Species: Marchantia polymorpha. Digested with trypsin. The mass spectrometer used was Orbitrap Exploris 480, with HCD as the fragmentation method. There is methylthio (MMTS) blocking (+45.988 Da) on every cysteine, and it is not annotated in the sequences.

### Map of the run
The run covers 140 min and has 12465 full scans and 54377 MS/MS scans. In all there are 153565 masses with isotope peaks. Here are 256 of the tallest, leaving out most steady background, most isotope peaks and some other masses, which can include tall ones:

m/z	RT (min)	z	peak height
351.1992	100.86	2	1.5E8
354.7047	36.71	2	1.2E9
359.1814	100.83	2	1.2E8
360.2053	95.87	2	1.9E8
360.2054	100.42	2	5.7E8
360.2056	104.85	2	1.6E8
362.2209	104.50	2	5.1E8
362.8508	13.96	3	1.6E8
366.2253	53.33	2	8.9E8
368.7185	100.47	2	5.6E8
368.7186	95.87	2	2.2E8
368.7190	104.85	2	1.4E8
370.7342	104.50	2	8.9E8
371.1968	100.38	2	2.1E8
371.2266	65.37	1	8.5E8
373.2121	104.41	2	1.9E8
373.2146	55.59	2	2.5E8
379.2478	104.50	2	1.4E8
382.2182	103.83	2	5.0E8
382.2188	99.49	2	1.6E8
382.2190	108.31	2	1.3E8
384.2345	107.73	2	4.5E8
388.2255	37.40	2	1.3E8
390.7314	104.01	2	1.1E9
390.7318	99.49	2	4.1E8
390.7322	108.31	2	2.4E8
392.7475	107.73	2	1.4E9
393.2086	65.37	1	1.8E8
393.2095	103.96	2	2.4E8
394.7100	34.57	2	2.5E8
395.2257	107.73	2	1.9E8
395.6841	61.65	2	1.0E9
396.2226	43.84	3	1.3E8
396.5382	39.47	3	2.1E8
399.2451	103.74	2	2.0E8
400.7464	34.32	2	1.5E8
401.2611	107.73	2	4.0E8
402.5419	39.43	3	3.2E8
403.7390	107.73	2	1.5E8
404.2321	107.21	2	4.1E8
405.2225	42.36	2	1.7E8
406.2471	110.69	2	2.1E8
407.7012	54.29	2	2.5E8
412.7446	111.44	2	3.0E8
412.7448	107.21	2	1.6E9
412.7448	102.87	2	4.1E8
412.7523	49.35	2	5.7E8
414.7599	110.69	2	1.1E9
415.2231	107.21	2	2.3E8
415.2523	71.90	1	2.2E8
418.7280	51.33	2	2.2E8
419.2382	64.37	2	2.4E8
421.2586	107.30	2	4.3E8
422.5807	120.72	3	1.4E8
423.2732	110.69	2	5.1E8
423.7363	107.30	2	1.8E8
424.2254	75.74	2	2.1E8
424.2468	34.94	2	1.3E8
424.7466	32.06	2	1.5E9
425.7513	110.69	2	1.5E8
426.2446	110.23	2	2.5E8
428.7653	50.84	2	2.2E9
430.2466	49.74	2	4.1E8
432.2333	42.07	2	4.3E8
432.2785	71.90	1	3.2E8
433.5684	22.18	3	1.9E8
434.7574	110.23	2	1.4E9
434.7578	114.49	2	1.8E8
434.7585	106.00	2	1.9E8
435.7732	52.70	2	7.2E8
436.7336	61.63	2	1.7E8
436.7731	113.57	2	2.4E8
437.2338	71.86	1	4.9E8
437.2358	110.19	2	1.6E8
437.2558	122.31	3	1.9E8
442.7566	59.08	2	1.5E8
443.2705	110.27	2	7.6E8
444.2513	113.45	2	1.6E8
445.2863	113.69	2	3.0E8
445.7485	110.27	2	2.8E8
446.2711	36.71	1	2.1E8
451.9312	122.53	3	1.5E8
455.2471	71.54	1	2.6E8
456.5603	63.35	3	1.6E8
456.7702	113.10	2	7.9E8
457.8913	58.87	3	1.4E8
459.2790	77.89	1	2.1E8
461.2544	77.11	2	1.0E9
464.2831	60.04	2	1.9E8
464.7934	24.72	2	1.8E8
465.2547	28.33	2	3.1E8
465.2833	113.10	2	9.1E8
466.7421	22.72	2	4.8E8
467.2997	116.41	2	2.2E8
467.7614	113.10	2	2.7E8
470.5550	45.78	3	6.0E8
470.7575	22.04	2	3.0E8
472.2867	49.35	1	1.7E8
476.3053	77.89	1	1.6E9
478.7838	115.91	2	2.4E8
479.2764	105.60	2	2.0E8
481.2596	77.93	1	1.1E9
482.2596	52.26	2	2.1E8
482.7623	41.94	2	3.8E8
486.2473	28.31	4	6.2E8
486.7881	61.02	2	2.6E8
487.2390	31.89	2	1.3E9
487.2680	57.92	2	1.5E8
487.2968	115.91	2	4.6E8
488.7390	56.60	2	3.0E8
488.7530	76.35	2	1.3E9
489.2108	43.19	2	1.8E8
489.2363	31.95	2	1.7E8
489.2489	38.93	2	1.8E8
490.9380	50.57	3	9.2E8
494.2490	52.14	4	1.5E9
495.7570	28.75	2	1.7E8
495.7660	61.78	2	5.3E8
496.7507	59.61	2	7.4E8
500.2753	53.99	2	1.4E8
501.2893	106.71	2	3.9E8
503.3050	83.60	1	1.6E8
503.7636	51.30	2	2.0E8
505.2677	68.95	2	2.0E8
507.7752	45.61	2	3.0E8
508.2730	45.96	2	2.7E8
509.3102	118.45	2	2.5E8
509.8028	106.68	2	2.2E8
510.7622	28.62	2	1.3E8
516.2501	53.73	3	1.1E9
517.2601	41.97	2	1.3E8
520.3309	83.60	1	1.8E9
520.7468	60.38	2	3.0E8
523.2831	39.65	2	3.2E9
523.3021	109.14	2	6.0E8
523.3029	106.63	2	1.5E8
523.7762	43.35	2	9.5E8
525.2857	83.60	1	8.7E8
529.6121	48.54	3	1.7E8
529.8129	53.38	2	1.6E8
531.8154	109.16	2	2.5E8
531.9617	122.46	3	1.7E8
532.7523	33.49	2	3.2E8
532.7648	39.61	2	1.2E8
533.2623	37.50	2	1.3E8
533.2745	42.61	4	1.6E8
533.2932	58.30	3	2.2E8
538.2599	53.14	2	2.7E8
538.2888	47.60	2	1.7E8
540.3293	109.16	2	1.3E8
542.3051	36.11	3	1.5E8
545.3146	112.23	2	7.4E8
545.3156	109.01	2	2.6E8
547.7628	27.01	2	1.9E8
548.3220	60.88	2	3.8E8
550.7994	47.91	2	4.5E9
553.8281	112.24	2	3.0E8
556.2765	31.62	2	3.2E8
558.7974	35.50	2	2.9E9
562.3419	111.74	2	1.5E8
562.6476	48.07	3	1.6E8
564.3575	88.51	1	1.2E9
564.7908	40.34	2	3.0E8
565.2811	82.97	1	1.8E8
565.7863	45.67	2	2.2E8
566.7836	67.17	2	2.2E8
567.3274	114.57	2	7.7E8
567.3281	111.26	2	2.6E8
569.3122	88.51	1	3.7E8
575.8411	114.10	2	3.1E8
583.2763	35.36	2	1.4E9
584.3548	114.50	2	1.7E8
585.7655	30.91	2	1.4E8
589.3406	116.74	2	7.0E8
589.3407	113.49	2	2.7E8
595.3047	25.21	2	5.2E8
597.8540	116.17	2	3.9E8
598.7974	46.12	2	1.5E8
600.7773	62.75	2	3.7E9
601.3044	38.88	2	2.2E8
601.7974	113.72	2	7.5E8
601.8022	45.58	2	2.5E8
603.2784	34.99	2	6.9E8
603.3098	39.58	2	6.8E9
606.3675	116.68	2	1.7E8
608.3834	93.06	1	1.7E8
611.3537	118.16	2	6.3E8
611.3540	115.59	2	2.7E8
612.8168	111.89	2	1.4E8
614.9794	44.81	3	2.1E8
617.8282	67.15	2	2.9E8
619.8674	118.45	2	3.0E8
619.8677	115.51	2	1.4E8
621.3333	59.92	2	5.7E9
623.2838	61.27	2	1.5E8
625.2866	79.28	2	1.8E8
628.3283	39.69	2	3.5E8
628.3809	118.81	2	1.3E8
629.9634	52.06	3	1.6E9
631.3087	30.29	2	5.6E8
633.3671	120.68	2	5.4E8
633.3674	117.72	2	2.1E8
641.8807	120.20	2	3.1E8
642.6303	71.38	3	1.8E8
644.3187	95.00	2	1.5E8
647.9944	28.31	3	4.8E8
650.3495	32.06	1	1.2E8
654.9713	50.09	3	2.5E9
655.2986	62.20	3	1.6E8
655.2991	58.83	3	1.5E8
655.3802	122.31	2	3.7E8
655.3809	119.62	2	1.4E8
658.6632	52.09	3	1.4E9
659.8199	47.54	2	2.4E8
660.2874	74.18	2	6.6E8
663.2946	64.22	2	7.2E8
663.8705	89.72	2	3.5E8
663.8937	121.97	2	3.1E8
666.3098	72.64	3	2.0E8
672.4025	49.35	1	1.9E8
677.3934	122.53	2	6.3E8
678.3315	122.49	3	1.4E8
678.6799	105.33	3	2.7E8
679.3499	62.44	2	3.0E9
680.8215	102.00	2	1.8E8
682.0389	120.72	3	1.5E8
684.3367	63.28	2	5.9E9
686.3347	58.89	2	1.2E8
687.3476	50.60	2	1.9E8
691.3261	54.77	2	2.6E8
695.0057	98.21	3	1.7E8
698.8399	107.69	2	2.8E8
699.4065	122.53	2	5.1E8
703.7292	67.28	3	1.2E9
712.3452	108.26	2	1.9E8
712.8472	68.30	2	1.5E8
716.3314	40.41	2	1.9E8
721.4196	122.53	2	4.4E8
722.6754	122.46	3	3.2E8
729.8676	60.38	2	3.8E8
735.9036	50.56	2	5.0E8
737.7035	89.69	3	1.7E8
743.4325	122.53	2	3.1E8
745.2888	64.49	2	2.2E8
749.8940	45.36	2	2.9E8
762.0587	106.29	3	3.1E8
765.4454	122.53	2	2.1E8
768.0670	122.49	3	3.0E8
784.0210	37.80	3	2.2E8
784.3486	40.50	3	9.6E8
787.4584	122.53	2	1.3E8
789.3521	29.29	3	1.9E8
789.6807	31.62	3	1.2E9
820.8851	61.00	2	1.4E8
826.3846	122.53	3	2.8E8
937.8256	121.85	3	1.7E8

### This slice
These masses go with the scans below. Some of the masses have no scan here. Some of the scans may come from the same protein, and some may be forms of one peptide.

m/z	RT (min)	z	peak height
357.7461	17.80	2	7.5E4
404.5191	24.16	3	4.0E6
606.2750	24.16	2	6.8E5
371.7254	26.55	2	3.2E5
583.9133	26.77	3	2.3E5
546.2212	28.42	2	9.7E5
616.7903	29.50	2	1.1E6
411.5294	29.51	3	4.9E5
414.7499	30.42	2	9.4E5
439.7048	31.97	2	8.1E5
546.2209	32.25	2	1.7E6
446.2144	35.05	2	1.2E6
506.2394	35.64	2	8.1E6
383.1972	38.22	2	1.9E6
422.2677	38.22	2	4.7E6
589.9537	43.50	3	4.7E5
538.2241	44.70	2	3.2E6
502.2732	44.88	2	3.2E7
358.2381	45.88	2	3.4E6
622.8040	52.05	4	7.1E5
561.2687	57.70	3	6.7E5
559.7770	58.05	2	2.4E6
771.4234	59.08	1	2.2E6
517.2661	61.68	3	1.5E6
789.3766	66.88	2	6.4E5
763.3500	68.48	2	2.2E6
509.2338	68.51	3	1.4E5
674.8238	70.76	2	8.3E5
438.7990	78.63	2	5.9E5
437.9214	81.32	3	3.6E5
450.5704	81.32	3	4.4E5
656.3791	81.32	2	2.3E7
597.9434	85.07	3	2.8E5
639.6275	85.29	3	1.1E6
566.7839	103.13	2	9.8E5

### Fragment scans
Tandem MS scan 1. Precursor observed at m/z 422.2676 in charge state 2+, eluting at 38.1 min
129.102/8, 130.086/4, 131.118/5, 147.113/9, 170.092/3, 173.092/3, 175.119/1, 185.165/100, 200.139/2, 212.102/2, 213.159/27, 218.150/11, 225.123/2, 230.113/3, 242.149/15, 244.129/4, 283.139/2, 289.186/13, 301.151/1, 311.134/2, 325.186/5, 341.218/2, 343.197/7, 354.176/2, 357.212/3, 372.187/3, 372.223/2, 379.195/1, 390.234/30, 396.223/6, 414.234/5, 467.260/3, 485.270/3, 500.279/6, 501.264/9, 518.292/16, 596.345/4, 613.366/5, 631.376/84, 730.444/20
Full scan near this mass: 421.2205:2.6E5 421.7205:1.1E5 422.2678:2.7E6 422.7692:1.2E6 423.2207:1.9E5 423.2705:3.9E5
Peptide matches: {"LVLQTAAK": "firm, 99%"}
From: 60S ribosomal protein L34 (AXG93_1593s1540, A0A176WNY9)
Annotation:
y1-18: 129.102
y1-17: 130.086
y1: 147.113
int. TA: 173.092
a2: 185.165
y2-18: 200.139
int. QT-18: 212.102
b2: 213.159
y2: 218.150
int. QT: 230.113
int. LQ: 242.149
int. TAA: 244.129
int. QTA-18: 283.139
y3: 289.186
int. QTA: 301.151
int. LQT-18: 325.186
int. VLQ: 341.218
int. LQT: 343.197
y7-17^2: 357.212
int. QTAA: 372.187
y4-18: 372.223
y4: 390.234
int. LQTA: 414.234
y5-18: 500.279
y5-17: 501.264
y5: 518.292
y6-18: 613.366
y6: 631.376
y7: 730.444

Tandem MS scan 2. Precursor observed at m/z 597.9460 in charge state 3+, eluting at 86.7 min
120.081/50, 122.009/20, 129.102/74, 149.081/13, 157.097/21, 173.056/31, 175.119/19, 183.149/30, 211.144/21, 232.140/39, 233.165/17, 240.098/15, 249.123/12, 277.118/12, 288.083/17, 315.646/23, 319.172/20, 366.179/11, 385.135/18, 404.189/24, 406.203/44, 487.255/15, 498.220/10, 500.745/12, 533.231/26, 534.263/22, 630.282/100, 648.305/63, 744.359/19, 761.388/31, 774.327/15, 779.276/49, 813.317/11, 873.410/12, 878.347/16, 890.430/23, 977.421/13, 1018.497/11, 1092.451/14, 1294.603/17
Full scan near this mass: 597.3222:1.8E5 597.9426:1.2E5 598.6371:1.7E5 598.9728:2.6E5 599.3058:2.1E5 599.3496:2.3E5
Peptide matches: {"DGDPLFEQELNQSGSR": "good, 90%"}
From: ENTH domain-containing protein (AXG93_3271s1420, A0A176VMN3)
Annotation:
immonium F: 120.081
b2: 173.056
y1: 175.119
int. PL-28: 183.149
int. PL: 211.144
int. FE-28: 249.123
int. FE: 277.118
b3: 288.083
y3: 319.172
b4: 385.135
y4: 406.203
int. PLFE: 487.255
b5: 498.220
y9-18^2: 500.745
y5: 534.263
y6: 648.305
y7-17: 744.359
y7: 761.388
b7: 774.327
y8-17: 873.410
y8: 890.430
y9: 1018.497
y11: 1294.603

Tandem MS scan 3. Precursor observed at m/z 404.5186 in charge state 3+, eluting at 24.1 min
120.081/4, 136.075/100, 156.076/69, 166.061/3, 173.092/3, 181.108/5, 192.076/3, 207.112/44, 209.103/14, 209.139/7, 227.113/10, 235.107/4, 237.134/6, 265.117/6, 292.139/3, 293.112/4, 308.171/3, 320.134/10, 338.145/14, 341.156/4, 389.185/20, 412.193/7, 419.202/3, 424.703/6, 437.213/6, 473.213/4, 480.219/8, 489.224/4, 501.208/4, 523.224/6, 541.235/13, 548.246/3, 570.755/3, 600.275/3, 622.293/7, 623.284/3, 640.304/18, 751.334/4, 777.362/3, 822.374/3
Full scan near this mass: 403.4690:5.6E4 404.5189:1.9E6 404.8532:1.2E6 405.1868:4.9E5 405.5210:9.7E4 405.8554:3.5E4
Peptide matches: {"AYEAHVEANAH": "firm, 99%"}
From: Glycine cleavage system H protein (AXG93_1356s1060, A0A176WRY6)
Annotation:
immonium Y: 136.075
y1: 156.076
a2: 207.112
y2-18: 209.103
int. HV-28: 209.139
y2: 227.113
b2: 235.107
int. HV: 237.134
int. YE-28: 265.117
int. YE: 293.112
int. AHV: 308.171
int. EAH-18: 320.134
int. EAH: 338.145
y3: 341.156
y7^2: 389.185
y4: 412.193
y8^2: 424.703
int. EAHV: 437.213
y9-18^2: 480.219
y9^2: 489.224
int. YEAH: 501.208
y5-18: 523.224
y5: 541.235
y10^2: 570.755
y6-18: 622.293
y6: 640.304
y7: 777.362

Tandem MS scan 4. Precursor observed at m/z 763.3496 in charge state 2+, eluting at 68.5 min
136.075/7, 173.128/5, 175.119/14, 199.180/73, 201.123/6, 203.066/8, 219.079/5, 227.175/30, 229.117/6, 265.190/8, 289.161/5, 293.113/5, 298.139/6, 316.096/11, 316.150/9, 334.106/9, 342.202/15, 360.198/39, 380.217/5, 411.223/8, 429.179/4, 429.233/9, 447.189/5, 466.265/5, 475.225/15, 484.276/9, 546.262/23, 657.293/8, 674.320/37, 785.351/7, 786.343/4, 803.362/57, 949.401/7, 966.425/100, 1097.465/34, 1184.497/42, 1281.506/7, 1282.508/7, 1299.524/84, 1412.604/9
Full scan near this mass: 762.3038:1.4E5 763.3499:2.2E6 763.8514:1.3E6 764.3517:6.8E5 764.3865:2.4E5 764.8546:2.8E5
Peptide matches: {"LLDSMYEQADANR": "firm, 99%"}
From: ENTH domain-containing protein (AXG93_3271s1420, A0A176VMN3)
Annotation:
immonium Y: 136.075
y1: 175.119
a2: 199.180
int. LD-28: 201.123
int. DS: 203.066
int. SM: 219.079
b2: 227.175
int. LD: 229.117
y2: 289.161
int. YE: 293.113
int. LDS-18: 298.139
int. DSM-18: 316.096
int. LDS: 316.150
int. DSM: 334.106
b3: 342.202
y3: 360.198
b4-18: 411.223
b4: 429.233
int. LDSM: 447.189
y4: 475.225
y5: 546.262
y6-17: 657.293
y6: 674.320
y7-18: 785.351
y7-17: 786.343
y7: 803.362
y8-17: 949.401
y8: 966.425
y9: 1097.465
y10: 1184.497
y11-18: 1281.506
y11-17: 1282.508
y11: 1299.524
y12: 1412.604

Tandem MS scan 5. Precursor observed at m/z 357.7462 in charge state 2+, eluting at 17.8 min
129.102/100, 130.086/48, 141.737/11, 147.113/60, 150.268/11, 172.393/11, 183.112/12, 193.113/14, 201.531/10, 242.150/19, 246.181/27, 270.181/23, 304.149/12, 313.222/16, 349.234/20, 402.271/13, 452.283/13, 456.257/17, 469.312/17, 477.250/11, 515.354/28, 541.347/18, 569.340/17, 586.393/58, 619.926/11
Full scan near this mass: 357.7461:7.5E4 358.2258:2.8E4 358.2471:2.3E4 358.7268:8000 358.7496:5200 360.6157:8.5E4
Peptide matches: {"KALGVVK": "firm, 99%"}
From: ENTH domain-containing protein (AXG93_3271s1420, A0A176VMN3)
Annotation:
y1-18: 129.102
y1-17: 130.086
y1: 147.113
b2-17: 183.112
int. ALG: 242.150
y2: 246.181
int. LGV: 270.181
b3: 313.222
precursor-17^2: 349.234
y4: 402.271
b5-17: 452.283
b5: 469.312
y5: 515.354
y6: 586.393

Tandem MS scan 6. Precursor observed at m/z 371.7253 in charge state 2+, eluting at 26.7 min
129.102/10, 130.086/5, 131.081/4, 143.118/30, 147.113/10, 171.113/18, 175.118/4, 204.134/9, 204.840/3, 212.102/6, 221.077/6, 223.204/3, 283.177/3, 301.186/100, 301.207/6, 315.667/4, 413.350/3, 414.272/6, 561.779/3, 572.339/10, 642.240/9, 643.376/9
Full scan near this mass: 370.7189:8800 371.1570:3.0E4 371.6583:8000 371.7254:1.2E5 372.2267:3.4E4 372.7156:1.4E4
Peptide matches: {"VASAIPGK": "firm, 99%"}
From: Myb-like domain-containing protein (AXG93_3102s1010, A0A176WA73)
Annotation:
y1-18: 129.102
y1-17: 130.086
a2: 143.118
y1: 147.113
b2: 171.113
y2: 204.134
y3-18: 283.177
y3: 301.186
y4: 414.272
y6: 572.339
y7: 643.376

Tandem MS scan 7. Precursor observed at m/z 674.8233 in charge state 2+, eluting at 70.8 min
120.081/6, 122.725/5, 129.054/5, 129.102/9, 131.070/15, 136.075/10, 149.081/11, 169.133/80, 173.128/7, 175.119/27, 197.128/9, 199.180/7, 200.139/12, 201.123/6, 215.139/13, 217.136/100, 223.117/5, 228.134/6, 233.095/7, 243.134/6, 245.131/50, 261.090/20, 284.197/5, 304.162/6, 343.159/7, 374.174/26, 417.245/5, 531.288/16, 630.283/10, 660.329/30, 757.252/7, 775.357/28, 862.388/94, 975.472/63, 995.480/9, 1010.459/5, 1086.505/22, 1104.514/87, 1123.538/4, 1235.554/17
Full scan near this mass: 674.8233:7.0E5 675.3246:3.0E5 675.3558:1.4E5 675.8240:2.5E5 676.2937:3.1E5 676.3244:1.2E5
Peptide matches: {"LMELSDENLER": "firm, 99%"}
From: MRG domain-containing protein (AXG93_2646s1010, A0A176W4R8)
Annotation:
int. LS-28: 173.128
y1: 175.119
int. NL-28: 200.139
int. LS: 201.123
int. EL-28: 215.139
a2: 217.136
int. NL: 228.134
int. ME-28: 233.095
int. EL: 243.134
b2: 245.131
int. ME: 261.090
y2: 304.162
b3: 374.174
y3: 417.245
y4: 531.288
y5: 660.329
y6: 775.357
y7: 862.388
y8: 975.472
y9-18: 1086.505
y9: 1104.514
y10: 1235.554

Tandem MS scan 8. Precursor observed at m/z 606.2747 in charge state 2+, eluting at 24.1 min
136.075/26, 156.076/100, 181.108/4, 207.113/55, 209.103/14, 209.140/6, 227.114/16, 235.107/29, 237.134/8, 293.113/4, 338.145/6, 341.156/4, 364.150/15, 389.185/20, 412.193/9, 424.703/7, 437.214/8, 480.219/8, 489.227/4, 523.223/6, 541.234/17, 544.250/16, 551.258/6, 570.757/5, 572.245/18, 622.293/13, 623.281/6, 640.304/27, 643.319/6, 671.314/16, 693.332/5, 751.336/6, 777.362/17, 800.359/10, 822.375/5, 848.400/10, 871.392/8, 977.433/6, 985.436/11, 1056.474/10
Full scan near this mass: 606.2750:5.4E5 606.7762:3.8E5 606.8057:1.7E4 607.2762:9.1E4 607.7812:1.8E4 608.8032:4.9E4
Same neutral mass as scan 3, in a different charge state and at about the same time. Shared peaks include scan 3's y4, y5, y6, y7, y7^2, y8^2, y9^2 and y10^2.
Peptide matches: {"AYEAHVEANAH": "firm, 99%"}
From: Glycine cleavage system H protein (AXG93_1356s1060, A0A176WRY6)
Annotation:
immonium Y: 136.075
y1: 156.076
a2: 207.113
y2-18: 209.103
int. HV-28: 209.140
y2: 227.114
b2: 235.107
int. HV: 237.134
int. YE: 293.113
int. EAH: 338.145
y3: 341.156
b3: 364.150
y7^2: 389.185
y4: 412.193
y8^2: 424.703
int. EAHV: 437.214
y9-18^2: 480.219
y9^2: 489.227
y5-18: 523.223
y5: 541.234
a5: 544.250
y10^2: 570.757
b5: 572.245
y6-18: 622.293
y6-17: 623.281
y6: 640.304
a6: 643.319
b6: 671.314
y7: 777.362
b7: 800.359
y8: 848.400
b8: 871.392
y9: 977.433
b9: 985.436
b10: 1056.474

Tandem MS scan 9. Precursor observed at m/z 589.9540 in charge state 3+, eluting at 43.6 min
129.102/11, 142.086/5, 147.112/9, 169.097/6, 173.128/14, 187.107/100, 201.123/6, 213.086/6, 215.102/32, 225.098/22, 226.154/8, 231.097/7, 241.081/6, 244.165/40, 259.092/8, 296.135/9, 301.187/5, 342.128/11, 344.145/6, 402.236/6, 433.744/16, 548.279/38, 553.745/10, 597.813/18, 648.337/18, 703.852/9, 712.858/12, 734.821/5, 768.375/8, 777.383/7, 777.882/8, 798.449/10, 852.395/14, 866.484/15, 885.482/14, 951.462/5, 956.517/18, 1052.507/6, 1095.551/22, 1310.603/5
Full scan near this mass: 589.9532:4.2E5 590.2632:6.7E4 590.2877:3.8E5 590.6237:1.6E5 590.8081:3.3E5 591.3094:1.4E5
Peptide matches: {"DVEETVGGN(deam)GPRPSGAPK": "good, 85%", "other": "speculative, 15%"}
From: Myb-like domain-containing protein (AXG93_3102s1010, A0A176WA73)
Annotation:
y1-18: 129.102
y1: 147.112
int. AP: 169.097
int. TV-28: 173.128
a2: 187.107
int. TV: 201.123
int. ET-18: 213.086
b2: 215.102
y2-18: 226.154
int. ET: 231.097
int. EE-18: 241.081
y2: 244.165
int. EE: 259.092
b3: 344.145
y9^2: 433.744
y12^2: 548.279
y13^2: 597.813
y14^2: 648.337
y15-18^2: 703.852
y15^2: 712.858
y16-18^2: 768.375
y16^2: 777.383
y16^2 M+1: 777.882
y9: 866.484
y12: 1095.551

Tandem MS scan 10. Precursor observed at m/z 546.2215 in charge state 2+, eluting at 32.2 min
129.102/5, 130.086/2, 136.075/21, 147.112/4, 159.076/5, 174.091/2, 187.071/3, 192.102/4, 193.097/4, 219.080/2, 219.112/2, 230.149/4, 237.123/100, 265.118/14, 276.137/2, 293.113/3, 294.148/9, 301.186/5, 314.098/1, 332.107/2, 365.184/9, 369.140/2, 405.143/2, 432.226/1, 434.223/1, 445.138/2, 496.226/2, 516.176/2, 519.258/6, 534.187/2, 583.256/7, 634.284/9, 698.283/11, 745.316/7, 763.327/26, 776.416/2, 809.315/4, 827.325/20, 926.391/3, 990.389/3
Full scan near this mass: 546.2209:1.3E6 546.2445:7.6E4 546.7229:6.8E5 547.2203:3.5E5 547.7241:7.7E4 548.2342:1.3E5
Peptide matches: {"TYEDSMAM(ox)K": "firm, 99%"}
From: ENTH domain-containing protein (AXG93_3271s1420, A0A176VMN3)
Annotation:
y1-18: 129.102
y1-17: 130.086
immonium Y: 136.075
y1: 147.112
int. SM: 219.080
y2-64: 230.149
a2: 237.123
b2: 265.118
y2-18: 276.137
int. YE: 293.113
y2: 294.148
y3-64: 301.186
int. EDS-18: 314.098
int. EDS: 332.107
y3: 365.184
int. DSMA: 405.143
y4-64: 432.226
y4: 496.226
y5-64: 519.258
y5: 583.256
y6-64: 634.284
y6: 698.283
y7-64: 763.327
y7-18: 809.315
y7: 827.325
y8-64: 926.391
y8: 990.389

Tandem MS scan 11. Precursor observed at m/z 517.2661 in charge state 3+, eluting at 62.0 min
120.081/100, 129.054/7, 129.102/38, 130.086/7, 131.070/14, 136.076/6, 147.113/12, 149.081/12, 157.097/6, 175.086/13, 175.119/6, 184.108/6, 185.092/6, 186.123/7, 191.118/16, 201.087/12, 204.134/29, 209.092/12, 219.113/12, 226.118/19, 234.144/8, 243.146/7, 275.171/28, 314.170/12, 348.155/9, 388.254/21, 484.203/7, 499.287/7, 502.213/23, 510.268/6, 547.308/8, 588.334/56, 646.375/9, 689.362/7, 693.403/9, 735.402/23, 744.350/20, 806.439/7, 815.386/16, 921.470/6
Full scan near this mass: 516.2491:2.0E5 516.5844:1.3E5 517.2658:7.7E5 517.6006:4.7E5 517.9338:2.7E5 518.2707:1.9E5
Peptide matches: {"NKPSTTDAFAELAGK": "firm, 99%"}
From: ENTH domain-containing protein (AXG93_3271s1420, A0A176VMN3)
Annotation:
immonium F: 120.081
y1-18: 129.102
y1-17: 130.086
y1: 147.113
int. PS-28: 157.097
int. PS: 185.092
y2-18: 186.123
int. AF-28: 191.118
int. AE: 201.087
y2: 204.134
int. AF: 219.113
b2-17: 226.118
b2: 243.146
y3: 275.171
int. AEL: 314.170
int. FAE: 348.155
y4: 388.254
y5-18: 499.287
int. PSTTD: 502.213
b5-18: 510.268
y6: 588.334
y7: 735.402
b7: 744.350
y8: 806.439
b8: 815.386
y9: 921.470

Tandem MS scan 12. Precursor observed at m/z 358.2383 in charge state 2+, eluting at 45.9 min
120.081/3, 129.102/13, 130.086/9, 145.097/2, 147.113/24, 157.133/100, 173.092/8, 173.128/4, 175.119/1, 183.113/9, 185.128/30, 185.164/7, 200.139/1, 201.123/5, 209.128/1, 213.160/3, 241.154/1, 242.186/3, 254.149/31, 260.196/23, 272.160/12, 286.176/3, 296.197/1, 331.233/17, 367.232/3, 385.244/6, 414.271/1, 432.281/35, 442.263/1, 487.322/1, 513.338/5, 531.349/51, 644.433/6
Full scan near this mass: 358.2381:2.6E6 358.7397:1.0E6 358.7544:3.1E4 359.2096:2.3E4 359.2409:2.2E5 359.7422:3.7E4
Peptide matches: {"ALVTALK": "firm, 99%"}
From: Myb-like domain-containing protein (AXG93_3102s1010, A0A176WA73)
Annotation:
y1-18: 129.102
y1-17: 130.086
int. TA-28: 145.097
y1: 147.113
a2: 157.133
int. TA: 173.092
int. VT-28: 173.128
int. VT-18: 183.113
b2: 185.128
int. LV-28: 185.164
int. VT: 201.123
int. LV: 213.160
y2-18: 242.186
int. VTA-18: 254.149
y2: 260.196
int. VTA: 272.160
int. TAL: 286.176
y3: 331.233
b4-18: 367.232
b4: 385.244
y4-18: 414.271
y4: 432.281
y5-18: 513.338
y5: 531.349
y6: 644.433

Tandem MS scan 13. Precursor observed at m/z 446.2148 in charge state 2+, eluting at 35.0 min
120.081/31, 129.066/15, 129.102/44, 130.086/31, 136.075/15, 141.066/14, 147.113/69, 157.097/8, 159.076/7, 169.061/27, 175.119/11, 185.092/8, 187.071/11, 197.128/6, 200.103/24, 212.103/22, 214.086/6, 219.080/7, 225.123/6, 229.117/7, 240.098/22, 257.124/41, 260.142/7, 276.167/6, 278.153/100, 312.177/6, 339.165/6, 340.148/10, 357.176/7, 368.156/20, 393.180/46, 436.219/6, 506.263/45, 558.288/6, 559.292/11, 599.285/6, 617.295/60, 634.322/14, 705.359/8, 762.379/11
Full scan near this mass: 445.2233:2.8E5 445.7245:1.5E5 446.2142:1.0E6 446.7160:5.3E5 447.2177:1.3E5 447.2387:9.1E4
Peptide matches: {"EGAQLDMK": "firm, 99%"}
From: non-specific serine/threonine protein kinase (AXG93_723s1140, A0A176VD17)
Annotation:
int. GA: 129.066
y1-18: 129.102
y1-17: 130.086
y1: 147.113
a2: 159.076
b2-18: 169.061
b2: 187.071
int. AQ: 200.103
int. LD: 229.117
b3-18: 240.098
int. GAQ: 257.124
y2-18: 260.142
y2: 278.153
int. QLD: 357.176
b4-18: 368.156
y3: 393.180
y4: 506.263
y5-17: 617.295
y5: 634.322
y6: 705.359
y7: 762.379

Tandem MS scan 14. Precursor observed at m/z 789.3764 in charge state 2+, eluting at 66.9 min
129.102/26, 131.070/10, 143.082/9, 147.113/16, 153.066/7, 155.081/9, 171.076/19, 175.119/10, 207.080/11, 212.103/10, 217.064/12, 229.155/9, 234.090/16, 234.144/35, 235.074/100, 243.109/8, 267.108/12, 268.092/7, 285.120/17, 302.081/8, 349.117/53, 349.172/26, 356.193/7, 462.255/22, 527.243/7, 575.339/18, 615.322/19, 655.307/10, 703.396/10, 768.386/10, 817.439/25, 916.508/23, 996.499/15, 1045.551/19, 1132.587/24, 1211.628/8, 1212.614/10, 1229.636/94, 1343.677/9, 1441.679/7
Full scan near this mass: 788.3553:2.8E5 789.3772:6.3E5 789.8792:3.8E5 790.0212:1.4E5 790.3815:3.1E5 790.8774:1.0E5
Peptide matches: {"M(ox)SNPSEVNQLLDSK": "firm, 99%"}
From: Glycine cleavage system H protein (AXG93_1356s1060, A0A176WRY6)
Annotation:
y1-18: 129.102
y1: 147.113
b2-64: 171.076
a2: 207.080
int. NP: 212.103
b2-18: 217.064
y2: 234.144
b2: 235.074
int. NQ: 243.109
b3-64: 285.120
b3: 349.117
y3: 349.172
int. NQL: 356.193
y4: 462.255
int. PSEVN: 527.243
y5: 575.339
y11^2: 615.322
int. PSEVNQ: 655.307
y6: 703.396
y7: 817.439
y8: 916.508
y9: 1045.551
y10: 1132.587
y11-18: 1211.628
y11-17: 1212.614
y11: 1229.636
y12: 1343.677

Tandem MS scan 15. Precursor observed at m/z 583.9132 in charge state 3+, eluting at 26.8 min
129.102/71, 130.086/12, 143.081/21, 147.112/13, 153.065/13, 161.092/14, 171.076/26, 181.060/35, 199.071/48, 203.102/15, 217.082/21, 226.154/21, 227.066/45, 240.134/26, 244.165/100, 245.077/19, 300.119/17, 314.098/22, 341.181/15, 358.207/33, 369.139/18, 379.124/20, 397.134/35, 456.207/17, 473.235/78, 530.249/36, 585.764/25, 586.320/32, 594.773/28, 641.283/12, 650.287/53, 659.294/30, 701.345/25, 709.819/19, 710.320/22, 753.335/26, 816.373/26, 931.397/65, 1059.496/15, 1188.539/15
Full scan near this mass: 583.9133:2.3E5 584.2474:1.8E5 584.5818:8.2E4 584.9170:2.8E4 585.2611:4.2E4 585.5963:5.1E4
Peptide matches: {"EDSTEEKDDDIDNPK": "firm, 99%"}
From: ZZ-type domain-containing protein (AXG93_1962s1510, A0A176WEE7)
Annotation:
y1-18: 129.102
y1-17: 130.086
y1: 147.112
a2: 217.082
y2-18: 226.154
b2-18: 227.066
y2: 244.165
b2: 245.077
b3-18: 314.098
y3-17: 341.181
y3: 358.207
y4-17: 456.207
y4: 473.235
y9^2: 530.249
y10-18^2: 585.764
y5: 586.320
y10^2: 594.773
y11-18^2: 650.287
y11^2: 659.294
y6: 701.345
y12^2: 709.819
y12^2 M+1: 710.320
y13^2: 753.335
y7: 816.373
y8: 931.397
y9: 1059.496
y10: 1188.539

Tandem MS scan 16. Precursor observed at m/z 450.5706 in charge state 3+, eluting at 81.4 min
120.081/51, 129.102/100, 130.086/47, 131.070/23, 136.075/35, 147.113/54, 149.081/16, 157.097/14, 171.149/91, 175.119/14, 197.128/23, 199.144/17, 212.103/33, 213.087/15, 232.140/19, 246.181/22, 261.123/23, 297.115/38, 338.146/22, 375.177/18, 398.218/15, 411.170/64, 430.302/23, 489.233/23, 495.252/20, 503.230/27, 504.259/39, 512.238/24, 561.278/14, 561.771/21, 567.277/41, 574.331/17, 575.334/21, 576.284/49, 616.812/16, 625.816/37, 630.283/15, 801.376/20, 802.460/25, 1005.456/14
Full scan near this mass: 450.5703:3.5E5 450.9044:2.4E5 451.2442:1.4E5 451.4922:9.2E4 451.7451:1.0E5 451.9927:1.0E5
Peptide matches: {"VVGSPDLDVALVK plus a calcium ion in place of two protons (+37.947 Da), site not determined": "good, 90%"}
From: ENTH domain-containing protein (AXG93_3271s1420, A0A176VMN3)
Annotation:
y1-18: 129.102
y1-17: 130.086
y1: 147.113
a2: 171.149
b2: 199.144
y2: 246.181
y7^2: 398.218
y4: 430.302
y9-18^2: 495.252
y9^2: 504.259
y11-18^2: 567.277
y11^2: 576.284
y12-18^2: 616.812
y12^2: 625.816

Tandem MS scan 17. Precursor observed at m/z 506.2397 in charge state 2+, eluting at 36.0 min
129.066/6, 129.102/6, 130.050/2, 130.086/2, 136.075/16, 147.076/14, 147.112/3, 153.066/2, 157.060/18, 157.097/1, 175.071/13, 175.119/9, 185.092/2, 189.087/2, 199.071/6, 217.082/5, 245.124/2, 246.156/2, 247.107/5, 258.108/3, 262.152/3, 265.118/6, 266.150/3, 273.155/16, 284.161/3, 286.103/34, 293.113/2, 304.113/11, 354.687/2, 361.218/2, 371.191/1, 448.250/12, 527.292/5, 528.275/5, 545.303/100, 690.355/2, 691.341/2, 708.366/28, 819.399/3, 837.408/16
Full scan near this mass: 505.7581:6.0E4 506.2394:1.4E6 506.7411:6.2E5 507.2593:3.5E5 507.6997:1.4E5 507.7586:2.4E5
Peptide matches: {"SSEYPSVSR": "firm, 99%"}
From: ENTH domain-containing protein (AXG93_3271s1420, A0A176VMN3)
Annotation:
immonium Y: 136.075
a2: 147.076
b2-18: 157.060
int. PS-28: 157.097
b2: 175.071
y1: 175.119
int. PS: 185.092
int. SE-28: 189.087
int. SE-18: 199.071
int. SE: 217.082
y2-17: 245.124
y2: 262.152
int. EY-28: 265.118
int. PSV-18: 266.150
y5^2: 273.155
int. PSV: 284.161
b3-18: 286.103
int. EY: 293.113
b3: 304.113
y6^2: 354.687
y3: 361.218
int. PSVS: 371.191
y4: 448.250
y5-18: 527.292
y5-17: 528.275
y5: 545.303
y6-18: 690.355
y6-17: 691.341
y6: 708.366
y7-18: 819.399
y7: 837.408

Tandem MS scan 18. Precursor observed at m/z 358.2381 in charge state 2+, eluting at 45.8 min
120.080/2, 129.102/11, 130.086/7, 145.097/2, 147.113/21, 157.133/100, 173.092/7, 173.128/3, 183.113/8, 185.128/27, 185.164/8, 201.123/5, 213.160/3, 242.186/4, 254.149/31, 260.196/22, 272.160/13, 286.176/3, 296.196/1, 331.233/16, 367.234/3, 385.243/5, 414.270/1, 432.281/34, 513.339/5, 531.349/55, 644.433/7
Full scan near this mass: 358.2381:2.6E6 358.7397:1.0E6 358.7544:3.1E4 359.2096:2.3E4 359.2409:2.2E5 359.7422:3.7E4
The same precursor as scan 12 and at about the same time. Shared peaks include that scan's b2, b4, y1, y2, y3, y4, y5 and y6.
Peptide matches: {"ALVTALK": "firm, 99%"}
From: Myb-like domain-containing protein (AXG93_3102s1010, A0A176WA73)
Annotation:
y1-18: 129.102
y1-17: 130.086
int. TA-28: 145.097
y1: 147.113
a2: 157.133
int. TA: 173.092
int. VT-28: 173.128
int. VT-18: 183.113
b2: 185.128
int. LV-28: 185.164
int. VT: 201.123
int. LV: 213.160
y2-18: 242.186
int. VTA-18: 254.149
y2: 260.196
int. VTA: 272.160
int. TAL: 286.176
y3: 331.233
b4-18: 367.234
b4: 385.243
y4-18: 414.270
y4: 432.281
y5-18: 513.339
y5: 531.349
y6: 644.433

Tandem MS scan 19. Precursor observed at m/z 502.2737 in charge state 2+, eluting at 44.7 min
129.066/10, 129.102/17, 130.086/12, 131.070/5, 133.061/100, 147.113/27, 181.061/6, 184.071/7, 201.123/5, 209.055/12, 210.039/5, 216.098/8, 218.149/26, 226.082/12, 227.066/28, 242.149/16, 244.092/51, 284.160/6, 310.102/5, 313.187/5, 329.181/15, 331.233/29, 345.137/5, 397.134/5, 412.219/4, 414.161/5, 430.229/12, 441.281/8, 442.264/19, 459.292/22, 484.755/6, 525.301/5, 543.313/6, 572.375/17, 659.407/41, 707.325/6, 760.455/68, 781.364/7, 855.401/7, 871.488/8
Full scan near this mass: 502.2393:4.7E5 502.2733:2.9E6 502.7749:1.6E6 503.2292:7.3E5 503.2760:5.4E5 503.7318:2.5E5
Peptide matches: {"DQTSIQLAK": "firm, 99%"}
From: ENTH domain-containing protein (AXG93_3271s1420, A0A176VMN3)
Annotation:
y1-18: 129.102
y1-17: 130.086
y1: 147.113
y2-17: 201.123
a2: 216.098
y2: 218.149
b2-18: 226.082
b2-17: 227.066
int. IQ: 242.149
b2: 244.092
int. QLA: 313.187
int. SIQ: 329.181
y3: 331.233
b3: 345.137
b4-18: 414.161
int. QTSI: 430.229
y4-18: 441.281
y4-17: 442.264
y4: 459.292
y5: 572.375
y6: 659.407
y7: 760.455
y8-17: 871.488

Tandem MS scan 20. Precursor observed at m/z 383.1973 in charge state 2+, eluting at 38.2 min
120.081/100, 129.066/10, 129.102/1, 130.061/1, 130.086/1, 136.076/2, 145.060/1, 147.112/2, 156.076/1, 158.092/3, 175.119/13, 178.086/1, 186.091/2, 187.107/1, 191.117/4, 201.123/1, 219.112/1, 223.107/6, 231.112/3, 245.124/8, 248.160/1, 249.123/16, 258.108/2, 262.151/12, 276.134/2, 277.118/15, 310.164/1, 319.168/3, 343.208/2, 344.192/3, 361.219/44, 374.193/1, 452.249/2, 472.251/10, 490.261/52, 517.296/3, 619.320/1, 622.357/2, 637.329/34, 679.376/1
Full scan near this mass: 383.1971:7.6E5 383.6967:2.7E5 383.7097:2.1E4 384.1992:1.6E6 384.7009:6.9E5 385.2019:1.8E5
Peptide matches: {"GAFEVSR": "firm, 99%"}
From: Myb-like domain-containing protein (AXG93_3102s1010, A0A176WA73)
Annotation:
immonium F: 120.081
b2: 129.066
y1-17: 158.092
y1: 175.119
int. VS: 187.107
int. AF-28: 191.117
int. AF: 219.112
y2-17: 245.124
int. FE-28: 249.123
y2: 262.151
b3: 276.134
int. FE: 277.118
y5-18^2: 310.164
y5^2: 319.168
y3-18: 343.208
y3-17: 344.192
y3: 361.219
precursor-18^2: 374.193
y4-18: 472.251
y4: 490.261
y5-18: 619.320
y5: 637.329

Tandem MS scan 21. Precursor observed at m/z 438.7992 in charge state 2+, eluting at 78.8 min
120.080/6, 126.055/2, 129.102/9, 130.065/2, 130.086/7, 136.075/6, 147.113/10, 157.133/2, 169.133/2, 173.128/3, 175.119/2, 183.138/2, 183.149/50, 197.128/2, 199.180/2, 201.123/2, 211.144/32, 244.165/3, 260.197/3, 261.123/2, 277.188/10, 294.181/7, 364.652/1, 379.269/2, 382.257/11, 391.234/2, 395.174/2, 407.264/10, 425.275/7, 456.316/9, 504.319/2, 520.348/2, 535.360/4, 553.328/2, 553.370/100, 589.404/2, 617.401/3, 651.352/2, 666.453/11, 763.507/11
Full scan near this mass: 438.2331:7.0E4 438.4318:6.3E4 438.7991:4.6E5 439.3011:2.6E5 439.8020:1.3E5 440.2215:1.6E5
Peptide matches: {"IPLPPVLK": "firm, 99%"}
From: MRG domain-containing protein (AXG93_2646s1010, A0A176W4R8)
Annotation:
y1-18: 129.102
y1-17: 130.086
y1: 147.113
int. PV-28: 169.133
a2: 183.149
int. PV: 197.128
b2: 211.144
y2: 260.197
y5^2: 277.188
int. PPV: 294.181
y7^2: 382.257
int. LPPV: 407.264
y4: 456.316
int. PLPPV: 504.319
y5: 553.370
a6: 589.404
b6: 617.401
y6: 666.453
y7: 763.507

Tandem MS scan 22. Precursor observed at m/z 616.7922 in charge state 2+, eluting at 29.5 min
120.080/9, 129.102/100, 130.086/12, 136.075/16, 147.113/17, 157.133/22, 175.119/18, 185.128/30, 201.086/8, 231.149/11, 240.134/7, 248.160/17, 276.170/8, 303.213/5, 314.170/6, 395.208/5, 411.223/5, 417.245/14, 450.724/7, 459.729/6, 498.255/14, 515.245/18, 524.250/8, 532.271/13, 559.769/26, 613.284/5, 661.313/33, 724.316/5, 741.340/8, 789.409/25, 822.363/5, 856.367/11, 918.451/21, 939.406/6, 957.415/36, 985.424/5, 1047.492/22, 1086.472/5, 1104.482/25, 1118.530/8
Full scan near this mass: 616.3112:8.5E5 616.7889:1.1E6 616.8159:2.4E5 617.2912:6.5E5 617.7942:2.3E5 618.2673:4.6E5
Peptide matches: {"KFTDQDSYTK": "firm, 99%"}
From: Myb-like domain-containing protein (AXG93_3102s1010, A0A176WA73)
Annotation:
immonium F: 120.080
y1-18: 129.102
y1-17: 130.086
immonium Y: 136.075
y1: 147.113
y2: 248.160
b2: 276.170
y3: 411.223
y4: 498.255
y5: 613.284
y6-17: 724.316
y6: 741.340
b7: 822.363
y7: 856.367
y8-18: 939.406
y8: 957.415
b8: 985.424
b9: 1086.472
y9: 1104.482

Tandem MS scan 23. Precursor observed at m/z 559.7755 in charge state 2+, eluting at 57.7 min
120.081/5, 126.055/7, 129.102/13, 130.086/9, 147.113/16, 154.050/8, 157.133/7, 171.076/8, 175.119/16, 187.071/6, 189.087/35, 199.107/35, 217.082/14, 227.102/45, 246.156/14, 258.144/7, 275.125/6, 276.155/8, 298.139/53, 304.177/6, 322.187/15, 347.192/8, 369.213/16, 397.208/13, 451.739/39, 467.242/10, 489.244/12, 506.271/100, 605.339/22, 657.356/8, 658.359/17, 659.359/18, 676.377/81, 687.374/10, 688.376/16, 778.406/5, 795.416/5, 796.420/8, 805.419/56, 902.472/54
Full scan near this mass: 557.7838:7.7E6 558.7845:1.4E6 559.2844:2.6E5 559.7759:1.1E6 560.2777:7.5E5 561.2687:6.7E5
Peptide matches: {"SEPEAVPSFR": "firm, 99%"}
From: non-specific serine/threonine protein kinase (AXG93_723s1140, A0A176VD17)
Annotation:
immonium F: 120.081
y1: 175.119
a2: 189.087
int. EP-28: 199.107
b2: 217.082
int. EP: 227.102
int. PEA: 298.139
y2-18: 304.177
y2: 322.187
int. PEAV: 397.208
y8^2: 451.739
y4-17: 489.244
y4: 506.271
y5: 605.339
y6: 676.377
y7: 805.419
y8: 902.472

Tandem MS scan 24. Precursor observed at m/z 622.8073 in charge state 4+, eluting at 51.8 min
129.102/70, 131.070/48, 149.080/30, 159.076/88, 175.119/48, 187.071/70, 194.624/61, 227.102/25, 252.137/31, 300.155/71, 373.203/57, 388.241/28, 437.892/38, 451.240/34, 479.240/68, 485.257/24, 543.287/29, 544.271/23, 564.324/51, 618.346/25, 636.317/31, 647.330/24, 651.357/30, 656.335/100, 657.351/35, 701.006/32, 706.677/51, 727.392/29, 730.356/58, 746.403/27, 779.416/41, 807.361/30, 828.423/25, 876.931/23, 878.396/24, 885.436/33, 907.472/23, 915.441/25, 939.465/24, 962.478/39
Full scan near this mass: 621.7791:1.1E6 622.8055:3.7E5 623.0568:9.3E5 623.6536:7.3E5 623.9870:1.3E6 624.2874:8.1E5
Peptide matches: {"DAIAPNHDTLEPEKPDLEN(deam)GRR": "firm, 99%"}
From: non-specific serine/threonine protein kinase (AXG93_723s1140, A0A176VD17)
Annotation:
a2: 159.076
y1: 175.119
b2: 187.071
y3^2: 194.624
int. EP: 227.102
y4^2: 252.137
b3: 300.155
y6^2: 373.203
y3: 388.241
y11^3: 437.892
y8^2: 479.240
y4-18: 485.257
y9^2: 543.287
y16^3: 636.317
y11-18^2: 647.330
y11^2: 656.335
y18^3: 706.677
y19^3: 730.356
y15^2: 885.436
y8-18: 939.465

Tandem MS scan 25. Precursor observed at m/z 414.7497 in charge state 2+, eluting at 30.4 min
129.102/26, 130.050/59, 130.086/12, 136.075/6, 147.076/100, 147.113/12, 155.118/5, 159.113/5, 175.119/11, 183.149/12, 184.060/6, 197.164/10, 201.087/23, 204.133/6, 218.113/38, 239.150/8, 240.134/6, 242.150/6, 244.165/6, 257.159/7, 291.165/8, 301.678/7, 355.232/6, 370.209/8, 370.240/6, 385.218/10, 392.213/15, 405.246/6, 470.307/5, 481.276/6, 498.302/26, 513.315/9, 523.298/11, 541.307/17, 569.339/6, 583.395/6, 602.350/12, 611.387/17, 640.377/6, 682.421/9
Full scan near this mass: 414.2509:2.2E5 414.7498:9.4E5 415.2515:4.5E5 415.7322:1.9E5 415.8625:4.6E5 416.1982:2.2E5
Peptide matches: {"KQQLLAQ": "firm, 98%"}
From: ENTH domain-containing protein (AXG93_3271s1420, A0A176VMN3)
Annotation:
y1-17: 130.050
y1: 147.076
y2-17: 201.087
y2: 218.113
b2-18: 239.150
b2-17: 240.134
int. QL: 242.150
b2: 257.159
int. QLL: 355.232
int. QQL: 370.209
b3: 385.218
a4: 470.307
b4-17: 481.276
b4: 498.302
a5: 583.395
b5: 611.387
b6: 682.421

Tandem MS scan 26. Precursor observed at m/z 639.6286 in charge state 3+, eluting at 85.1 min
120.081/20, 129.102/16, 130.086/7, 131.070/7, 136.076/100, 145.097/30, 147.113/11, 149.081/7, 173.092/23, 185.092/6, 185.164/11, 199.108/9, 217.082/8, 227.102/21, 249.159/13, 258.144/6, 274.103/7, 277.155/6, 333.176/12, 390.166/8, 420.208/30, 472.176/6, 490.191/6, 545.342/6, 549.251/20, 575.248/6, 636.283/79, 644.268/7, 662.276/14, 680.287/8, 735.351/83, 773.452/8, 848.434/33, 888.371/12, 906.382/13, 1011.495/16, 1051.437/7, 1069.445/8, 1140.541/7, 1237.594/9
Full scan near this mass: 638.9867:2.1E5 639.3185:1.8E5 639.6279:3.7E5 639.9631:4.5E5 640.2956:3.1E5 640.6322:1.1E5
Peptide matches: {"TATN(deam)GFSPEYIVSESGEK": "good, 95%"}
From: non-specific serine/threonine protein kinase (AXG93_723s1140, A0A176VD17)
Annotation:
immonium F: 120.081
y1-18: 129.102
y1-17: 130.086
immonium Y: 136.076
a2: 145.097
y1: 147.113
b2: 173.092
int. SP: 185.092
int. PE-28: 199.108
int. TN(deam): 217.082
int. PE: 227.102
int. YI-28: 249.159
y2-18: 258.144
int. TN(deam)G: 274.103
int. YI: 277.155
y3: 333.176
int. PEY: 390.166
y4: 420.208
y5: 549.251
b6-18: 575.248
y6: 636.283
b7-18: 662.276
b7: 680.287
y7: 735.351
y8: 848.434
b9-18: 888.371
b9: 906.382
y9: 1011.495
b10-18: 1051.437
b10: 1069.445
y10: 1140.541
y11: 1237.594

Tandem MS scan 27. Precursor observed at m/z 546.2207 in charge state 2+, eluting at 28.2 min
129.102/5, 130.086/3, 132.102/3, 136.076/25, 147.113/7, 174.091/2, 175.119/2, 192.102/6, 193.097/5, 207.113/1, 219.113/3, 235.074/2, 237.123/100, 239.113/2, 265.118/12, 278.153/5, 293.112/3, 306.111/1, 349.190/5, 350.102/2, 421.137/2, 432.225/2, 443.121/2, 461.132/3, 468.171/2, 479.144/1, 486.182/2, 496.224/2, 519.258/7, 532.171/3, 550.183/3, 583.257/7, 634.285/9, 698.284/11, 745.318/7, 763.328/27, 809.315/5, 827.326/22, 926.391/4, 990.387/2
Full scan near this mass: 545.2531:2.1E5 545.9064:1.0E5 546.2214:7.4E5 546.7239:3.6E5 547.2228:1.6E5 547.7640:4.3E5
The same precursor as scan 10, but 4 min earlier. A modification may sit on another residue here, which would move the fragments between the two sites. Recurring here: that scan's b2, y1, y4, y5, y6, y7 and y8.
Peptide matches: {"TYEDSM(ox)AMK": "firm, 99%"}
From: ENTH domain-containing protein (AXG93_3271s1420, A0A176VMN3)
Annotation:
y1-18: 129.102
y1-17: 130.086
immonium Y: 136.076
y1: 147.113
int. SM(ox): 235.074
a2: 237.123
b2: 265.118
y2: 278.153
int. YE: 293.112
int. SM(ox)A: 306.111
y3: 349.190
int. DSM(ox): 350.102
int. DSM(ox)A: 421.137
y4-64: 432.225
int. EDSM(ox): 479.144
y4: 496.224
y5-64: 519.258
y5: 583.257
y6-64: 634.285
y6: 698.284
y7-64: 763.328
y7-18: 809.315
y7: 827.326
y8-64: 926.391
y8: 990.387

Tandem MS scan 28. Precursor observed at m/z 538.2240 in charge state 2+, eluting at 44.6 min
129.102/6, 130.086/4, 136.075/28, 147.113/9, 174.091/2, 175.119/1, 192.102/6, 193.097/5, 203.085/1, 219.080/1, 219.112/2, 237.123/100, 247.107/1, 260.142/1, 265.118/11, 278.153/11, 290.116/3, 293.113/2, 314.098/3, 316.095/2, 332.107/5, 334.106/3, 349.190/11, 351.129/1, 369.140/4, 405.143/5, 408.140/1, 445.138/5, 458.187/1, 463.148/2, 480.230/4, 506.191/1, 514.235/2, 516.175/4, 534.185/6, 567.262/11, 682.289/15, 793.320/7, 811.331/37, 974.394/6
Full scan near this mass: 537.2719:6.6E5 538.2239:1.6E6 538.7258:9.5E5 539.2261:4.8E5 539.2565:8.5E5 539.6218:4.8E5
Relative to scan 27, this peptide measures about 15.99 Da lighter. The peaks in common include that scan's b2, y1, y2 and y3. Shifted by that mass: scan 27's y4 to 480.230, y5 to 567.262, y6 to 682.289, y7 to 811.331, y8 to 974.394.
Peptide matches: {"TYEDSMAMK": "firm, 99%"}
From: ENTH domain-containing protein (AXG93_3271s1420, A0A176VMN3)
Annotation:
y1-18: 129.102
y1-17: 130.086
immonium Y: 136.075
y1: 147.113
int. MA: 203.085
int. SM: 219.080
a2: 237.123
b2-18: 247.107
y2-18: 260.142
b2: 265.118
y2: 278.153
int. SMA: 290.116
int. YE: 293.113
int. EDS-18: 314.098
int. DSM-18: 316.095
int. EDS: 332.107
int. DSM: 334.106
y3: 349.190
int. DSMA: 405.143
int. YED: 408.140
int. EDSM: 463.148
y4: 480.230
y5: 567.262
y6: 682.289
y7-18: 793.320
y7: 811.331
y8: 974.394

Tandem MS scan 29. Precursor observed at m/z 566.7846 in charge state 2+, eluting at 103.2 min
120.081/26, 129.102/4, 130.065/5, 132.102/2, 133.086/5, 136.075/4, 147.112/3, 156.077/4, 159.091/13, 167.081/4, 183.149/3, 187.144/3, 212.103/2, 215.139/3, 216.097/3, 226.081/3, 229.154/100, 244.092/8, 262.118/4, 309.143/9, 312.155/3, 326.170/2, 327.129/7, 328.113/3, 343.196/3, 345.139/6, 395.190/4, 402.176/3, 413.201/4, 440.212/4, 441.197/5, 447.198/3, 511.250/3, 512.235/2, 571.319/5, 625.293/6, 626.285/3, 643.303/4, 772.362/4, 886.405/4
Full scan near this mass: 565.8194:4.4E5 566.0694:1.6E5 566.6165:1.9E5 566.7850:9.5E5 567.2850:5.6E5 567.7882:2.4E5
Peptide matches: {"QDTLAGGFNPL": "firm, 99%"}
From: ENTH domain-containing protein (AXG93_3271s1420, A0A176VMN3)
Annotation:
immonium F: 120.081
y1: 132.102
int. TL-28: 187.144
int. NP: 212.103
int. TL: 215.139
a2: 216.097
b2-18: 226.081
y2: 229.154
b2: 244.092
int. FN: 262.118
y3-17: 326.170
b3-18: 327.129
b3-17: 328.113
y3: 343.196
b3: 345.139
b4-18: 440.212
b4-17: 441.197
b5-18: 511.250
b5-17: 512.235
b7-18: 625.293
b7: 643.303
b8-18: 772.362
b9-18: 886.405

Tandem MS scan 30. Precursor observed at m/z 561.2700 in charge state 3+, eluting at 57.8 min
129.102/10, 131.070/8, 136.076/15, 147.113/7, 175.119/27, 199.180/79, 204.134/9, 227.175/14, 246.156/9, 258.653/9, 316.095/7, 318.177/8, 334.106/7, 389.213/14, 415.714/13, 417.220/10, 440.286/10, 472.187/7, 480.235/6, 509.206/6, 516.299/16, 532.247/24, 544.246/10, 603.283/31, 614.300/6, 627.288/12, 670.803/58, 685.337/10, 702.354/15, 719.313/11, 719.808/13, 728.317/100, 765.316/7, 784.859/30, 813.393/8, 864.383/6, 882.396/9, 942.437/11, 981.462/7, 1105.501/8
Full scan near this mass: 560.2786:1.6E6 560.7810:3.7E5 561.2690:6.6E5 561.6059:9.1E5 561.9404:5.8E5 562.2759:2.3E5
Against scan 4, this peptide measures about 156.10 Da heavier. Recurring here: scan 4's b2 and y1. Shifted by that mass: that scan's y3 to 516.299 (y4 here).
Peptide matches: {"LLDSMYEQADANRR": "firm, 99%"}
From: ENTH domain-containing protein (AXG93_3271s1420, A0A176VMN3)
Annotation:
immonium Y: 136.076
y1: 175.119
a2: 199.180
b2: 227.175
y4^2: 258.653
int. DSM-18: 316.095
int. DSM: 334.106
y7^2: 415.714
y8^2: 480.235
y4: 516.299
y5-17: 614.300
y10^2: 627.288
y11^2: 670.803
y6-17: 685.337
y12-18^2: 719.313
y12-17^2: 719.808
y12^2: 728.317
y13^2: 784.859
y7-17: 813.393
y8-17: 942.437
y9-17: 1105.501

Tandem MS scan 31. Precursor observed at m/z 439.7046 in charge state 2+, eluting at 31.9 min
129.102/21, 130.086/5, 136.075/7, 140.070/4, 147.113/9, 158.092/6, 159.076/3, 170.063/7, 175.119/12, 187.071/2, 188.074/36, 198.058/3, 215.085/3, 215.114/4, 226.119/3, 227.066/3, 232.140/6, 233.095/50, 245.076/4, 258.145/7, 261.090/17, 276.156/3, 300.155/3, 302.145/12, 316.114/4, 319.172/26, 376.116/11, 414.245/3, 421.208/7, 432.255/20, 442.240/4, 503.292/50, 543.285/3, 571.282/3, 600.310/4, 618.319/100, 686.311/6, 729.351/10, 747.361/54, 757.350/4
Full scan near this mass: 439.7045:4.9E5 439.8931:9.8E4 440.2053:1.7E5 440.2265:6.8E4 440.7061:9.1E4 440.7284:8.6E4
Peptide matches: {"MEDAISGR": "firm, 99%"}
From: MRG domain-containing protein (AXG93_2646s1010, A0A176W4R8)
Annotation:
y1-17: 158.092
int. DA-28: 159.076
y1: 175.119
int. DA: 187.071
y2-17: 215.114
int. ED-18: 227.066
y2: 232.140
a2: 233.095
int. ED: 245.076
int. ISG: 258.145
b2: 261.090
int. DAI: 300.155
y3-17: 302.145
int. EDA: 316.114
y3: 319.172
b3: 376.116
y4-18: 414.245
y4: 432.255
y5: 503.292
y6-18: 600.310
y6: 618.319
y7-18: 729.351
y7: 747.361

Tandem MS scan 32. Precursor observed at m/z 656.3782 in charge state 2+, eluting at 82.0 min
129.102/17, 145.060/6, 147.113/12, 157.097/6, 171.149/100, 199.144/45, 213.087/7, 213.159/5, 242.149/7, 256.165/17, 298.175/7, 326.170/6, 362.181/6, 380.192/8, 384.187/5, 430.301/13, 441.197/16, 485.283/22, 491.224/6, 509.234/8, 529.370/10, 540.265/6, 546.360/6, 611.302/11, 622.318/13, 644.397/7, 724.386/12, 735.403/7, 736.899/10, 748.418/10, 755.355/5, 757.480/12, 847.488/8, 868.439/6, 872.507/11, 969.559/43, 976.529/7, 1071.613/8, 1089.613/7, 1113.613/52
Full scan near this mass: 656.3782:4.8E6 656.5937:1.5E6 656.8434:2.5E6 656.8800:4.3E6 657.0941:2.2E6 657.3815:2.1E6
Compared with scan 16, this peptide measures about 37.95 Da lighter. Recurring here: scan 16's b2, y1 and y4. Shifted by that mass, divided by the ion's charge: scan 16's y9^2 to 485.283.
Peptide matches: {"VVGSPDLDVALVK": "firm, 99%"}
From: ENTH domain-containing protein (AXG93_3271s1420, A0A176VMN3)
Annotation:
y1-18: 129.102
int. GS: 145.060
y1: 147.113
int. VG: 157.097
a2: 171.149
b2: 199.144
int. PD: 213.087
int. LV: 213.159
b3: 256.165
int. PDL: 326.170
y4: 430.301
int. PDLD: 441.197
y9^2: 485.283
y5: 529.370
int. PDLDV: 540.265
int. PDLDVA: 611.302
y6: 644.397
y7: 757.480
y8: 872.507
y9: 969.559
y11: 1113.613
Another precursor seems to contribute: ELHELLTNNSPGTQLEVSDGTLKK/4 at m/z 656.59, with b3 380.192, b4 509.234, y5 546.360, b5 622.318, b6 735.403, y7 748.418, y8 847.488, y9 976.529, y10 1089.613

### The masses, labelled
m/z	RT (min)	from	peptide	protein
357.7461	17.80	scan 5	KALGVVK	ENTH domain-containing protein (A0A176VMN3)
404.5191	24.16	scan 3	AYEAHVEANAH	Glycine cleavage system H protein (A0A176WRY6)
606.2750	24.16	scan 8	AYEAHVEANAH	Glycine cleavage system H protein (A0A176WRY6)
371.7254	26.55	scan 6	VASAIPGK	Myb-like domain-containing protein (A0A176WA73)
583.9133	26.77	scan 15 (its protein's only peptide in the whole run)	EDSTEEKDDDIDNPK	ZZ-type domain-containing protein (A0A176WEE7) (rests on one peptide)
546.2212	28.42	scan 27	TYEDSM(ox)AMK	ENTH domain-containing protein (A0A176VMN3)
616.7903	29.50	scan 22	KFTDQDSYTK	Myb-like domain-containing protein (A0A176WA73)
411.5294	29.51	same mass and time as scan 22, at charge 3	KFTDQDSYTK	Myb-like domain-containing protein (A0A176WA73)
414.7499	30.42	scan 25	KQQLLAQ	ENTH domain-containing protein (A0A176VMN3)
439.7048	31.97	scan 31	MEDAISGR	MRG domain-containing protein (A0A176W4R8)
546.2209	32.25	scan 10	TYEDSMAM(ox)K	ENTH domain-containing protein (A0A176VMN3)
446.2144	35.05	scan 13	EGAQLDMK	non-specific serine/threonine protein kinase (A0A176VD17)
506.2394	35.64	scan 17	SSEYPSVSR	ENTH domain-containing protein (A0A176VMN3)
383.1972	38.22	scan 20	GAFEVSR	Myb-like domain-containing protein (A0A176WA73)
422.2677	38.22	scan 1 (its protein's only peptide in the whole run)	LVLQTAAK	60S ribosomal protein L34 (A0A176WNY9) (rests on one peptide)
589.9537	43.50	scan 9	DVEETVGGN(deam)GPRPSGAPK	Myb-like domain-containing protein (A0A176WA73)
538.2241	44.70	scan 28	TYEDSMAMK	ENTH domain-containing protein (A0A176VMN3)
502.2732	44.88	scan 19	DQTSIQLAK	ENTH domain-containing protein (A0A176VMN3)
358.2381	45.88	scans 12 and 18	ALVTALK	Myb-like domain-containing protein (A0A176WA73)
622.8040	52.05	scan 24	DAIAPNHDTLEPEKPDLEN(deam)GRR	non-specific serine/threonine protein kinase (A0A176VD17)
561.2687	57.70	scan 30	LLDSMYEQADANRR	ENTH domain-containing protein (A0A176VMN3)
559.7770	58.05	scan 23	SEPEAVPSFR	non-specific serine/threonine protein kinase (A0A176VD17)
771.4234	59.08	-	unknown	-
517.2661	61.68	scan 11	NKPSTTDAFAELAGK	ENTH domain-containing protein (A0A176VMN3)
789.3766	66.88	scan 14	M(ox)SNPSEVNQLLDSK	Glycine cleavage system H protein (A0A176WRY6)
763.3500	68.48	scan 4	LLDSMYEQADANR	ENTH domain-containing protein (A0A176VMN3)
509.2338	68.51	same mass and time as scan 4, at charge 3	LLDSMYEQADANR	ENTH domain-containing protein (A0A176VMN3)
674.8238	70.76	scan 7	LMELSDENLER	MRG domain-containing protein (A0A176W4R8)
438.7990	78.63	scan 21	IPLPPVLK	MRG domain-containing protein (A0A176W4R8)
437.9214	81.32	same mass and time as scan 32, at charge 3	VVGSPDLDVALVK	ENTH domain-containing protein (A0A176VMN3)
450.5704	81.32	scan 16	VVGSPDLDVALVK plus a calcium ion in place of two protons (+37.947 Da), site not determined	ENTH domain-containing protein (A0A176VMN3)
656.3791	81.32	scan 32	VVGSPDLDVALVK	ENTH domain-containing protein (A0A176VMN3)
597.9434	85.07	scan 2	DGDPLFEQELNQSGSR	ENTH domain-containing protein (A0A176VMN3)
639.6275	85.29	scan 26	TATN(deam)GFSPEYIVSESGEK	non-specific serine/threonine protein kinase (A0A176VD17)
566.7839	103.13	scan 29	QDTLAGGFNPL	ENTH domain-containing protein (A0A176VMN3)

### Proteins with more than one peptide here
- Scans 2, 4, 5, 10, 11, 16, 17, 19, 25, 27, 28, 29, 30 and 32: 11 peptides of ENTH domain-containing protein (AXG93_3271s1420, A0A176VMN3). These scans cover residues 10-38, 99-114, 325-333, 375-383, 455-469, 488-512 and 574-580 of its 762 residues.
- Scans 3, 8 and 14: 2 peptides of Glycine cleavage system H protein (AXG93_1356s1060, A0A176WRY6). These scans cover residues 141-165 of its 165 residues.
- Scans 6, 9, 12, 18, 20 and 22: 5 peptides of Myb-like domain-containing protein (AXG93_3102s1010, A0A176WA73). These scans cover residues 179-185, 192-209, 280-289, 347-353 and 366-373 of its 399 residues.
- Scans 7, 21 and 31: 3 peptides of MRG domain-containing protein (AXG93_2646s1010, A0A176W4R8). These scans cover residues 10-17, 104-114 and 169-176 of its 596 residues.
- Scans 13, 23, 24 and 26: 4 peptides of non-specific serine/threonine protein kinase (AXG93_723s1140, A0A176VD17). These scans cover residues 10-41, 50-67 and 477-484 of its 490 residues.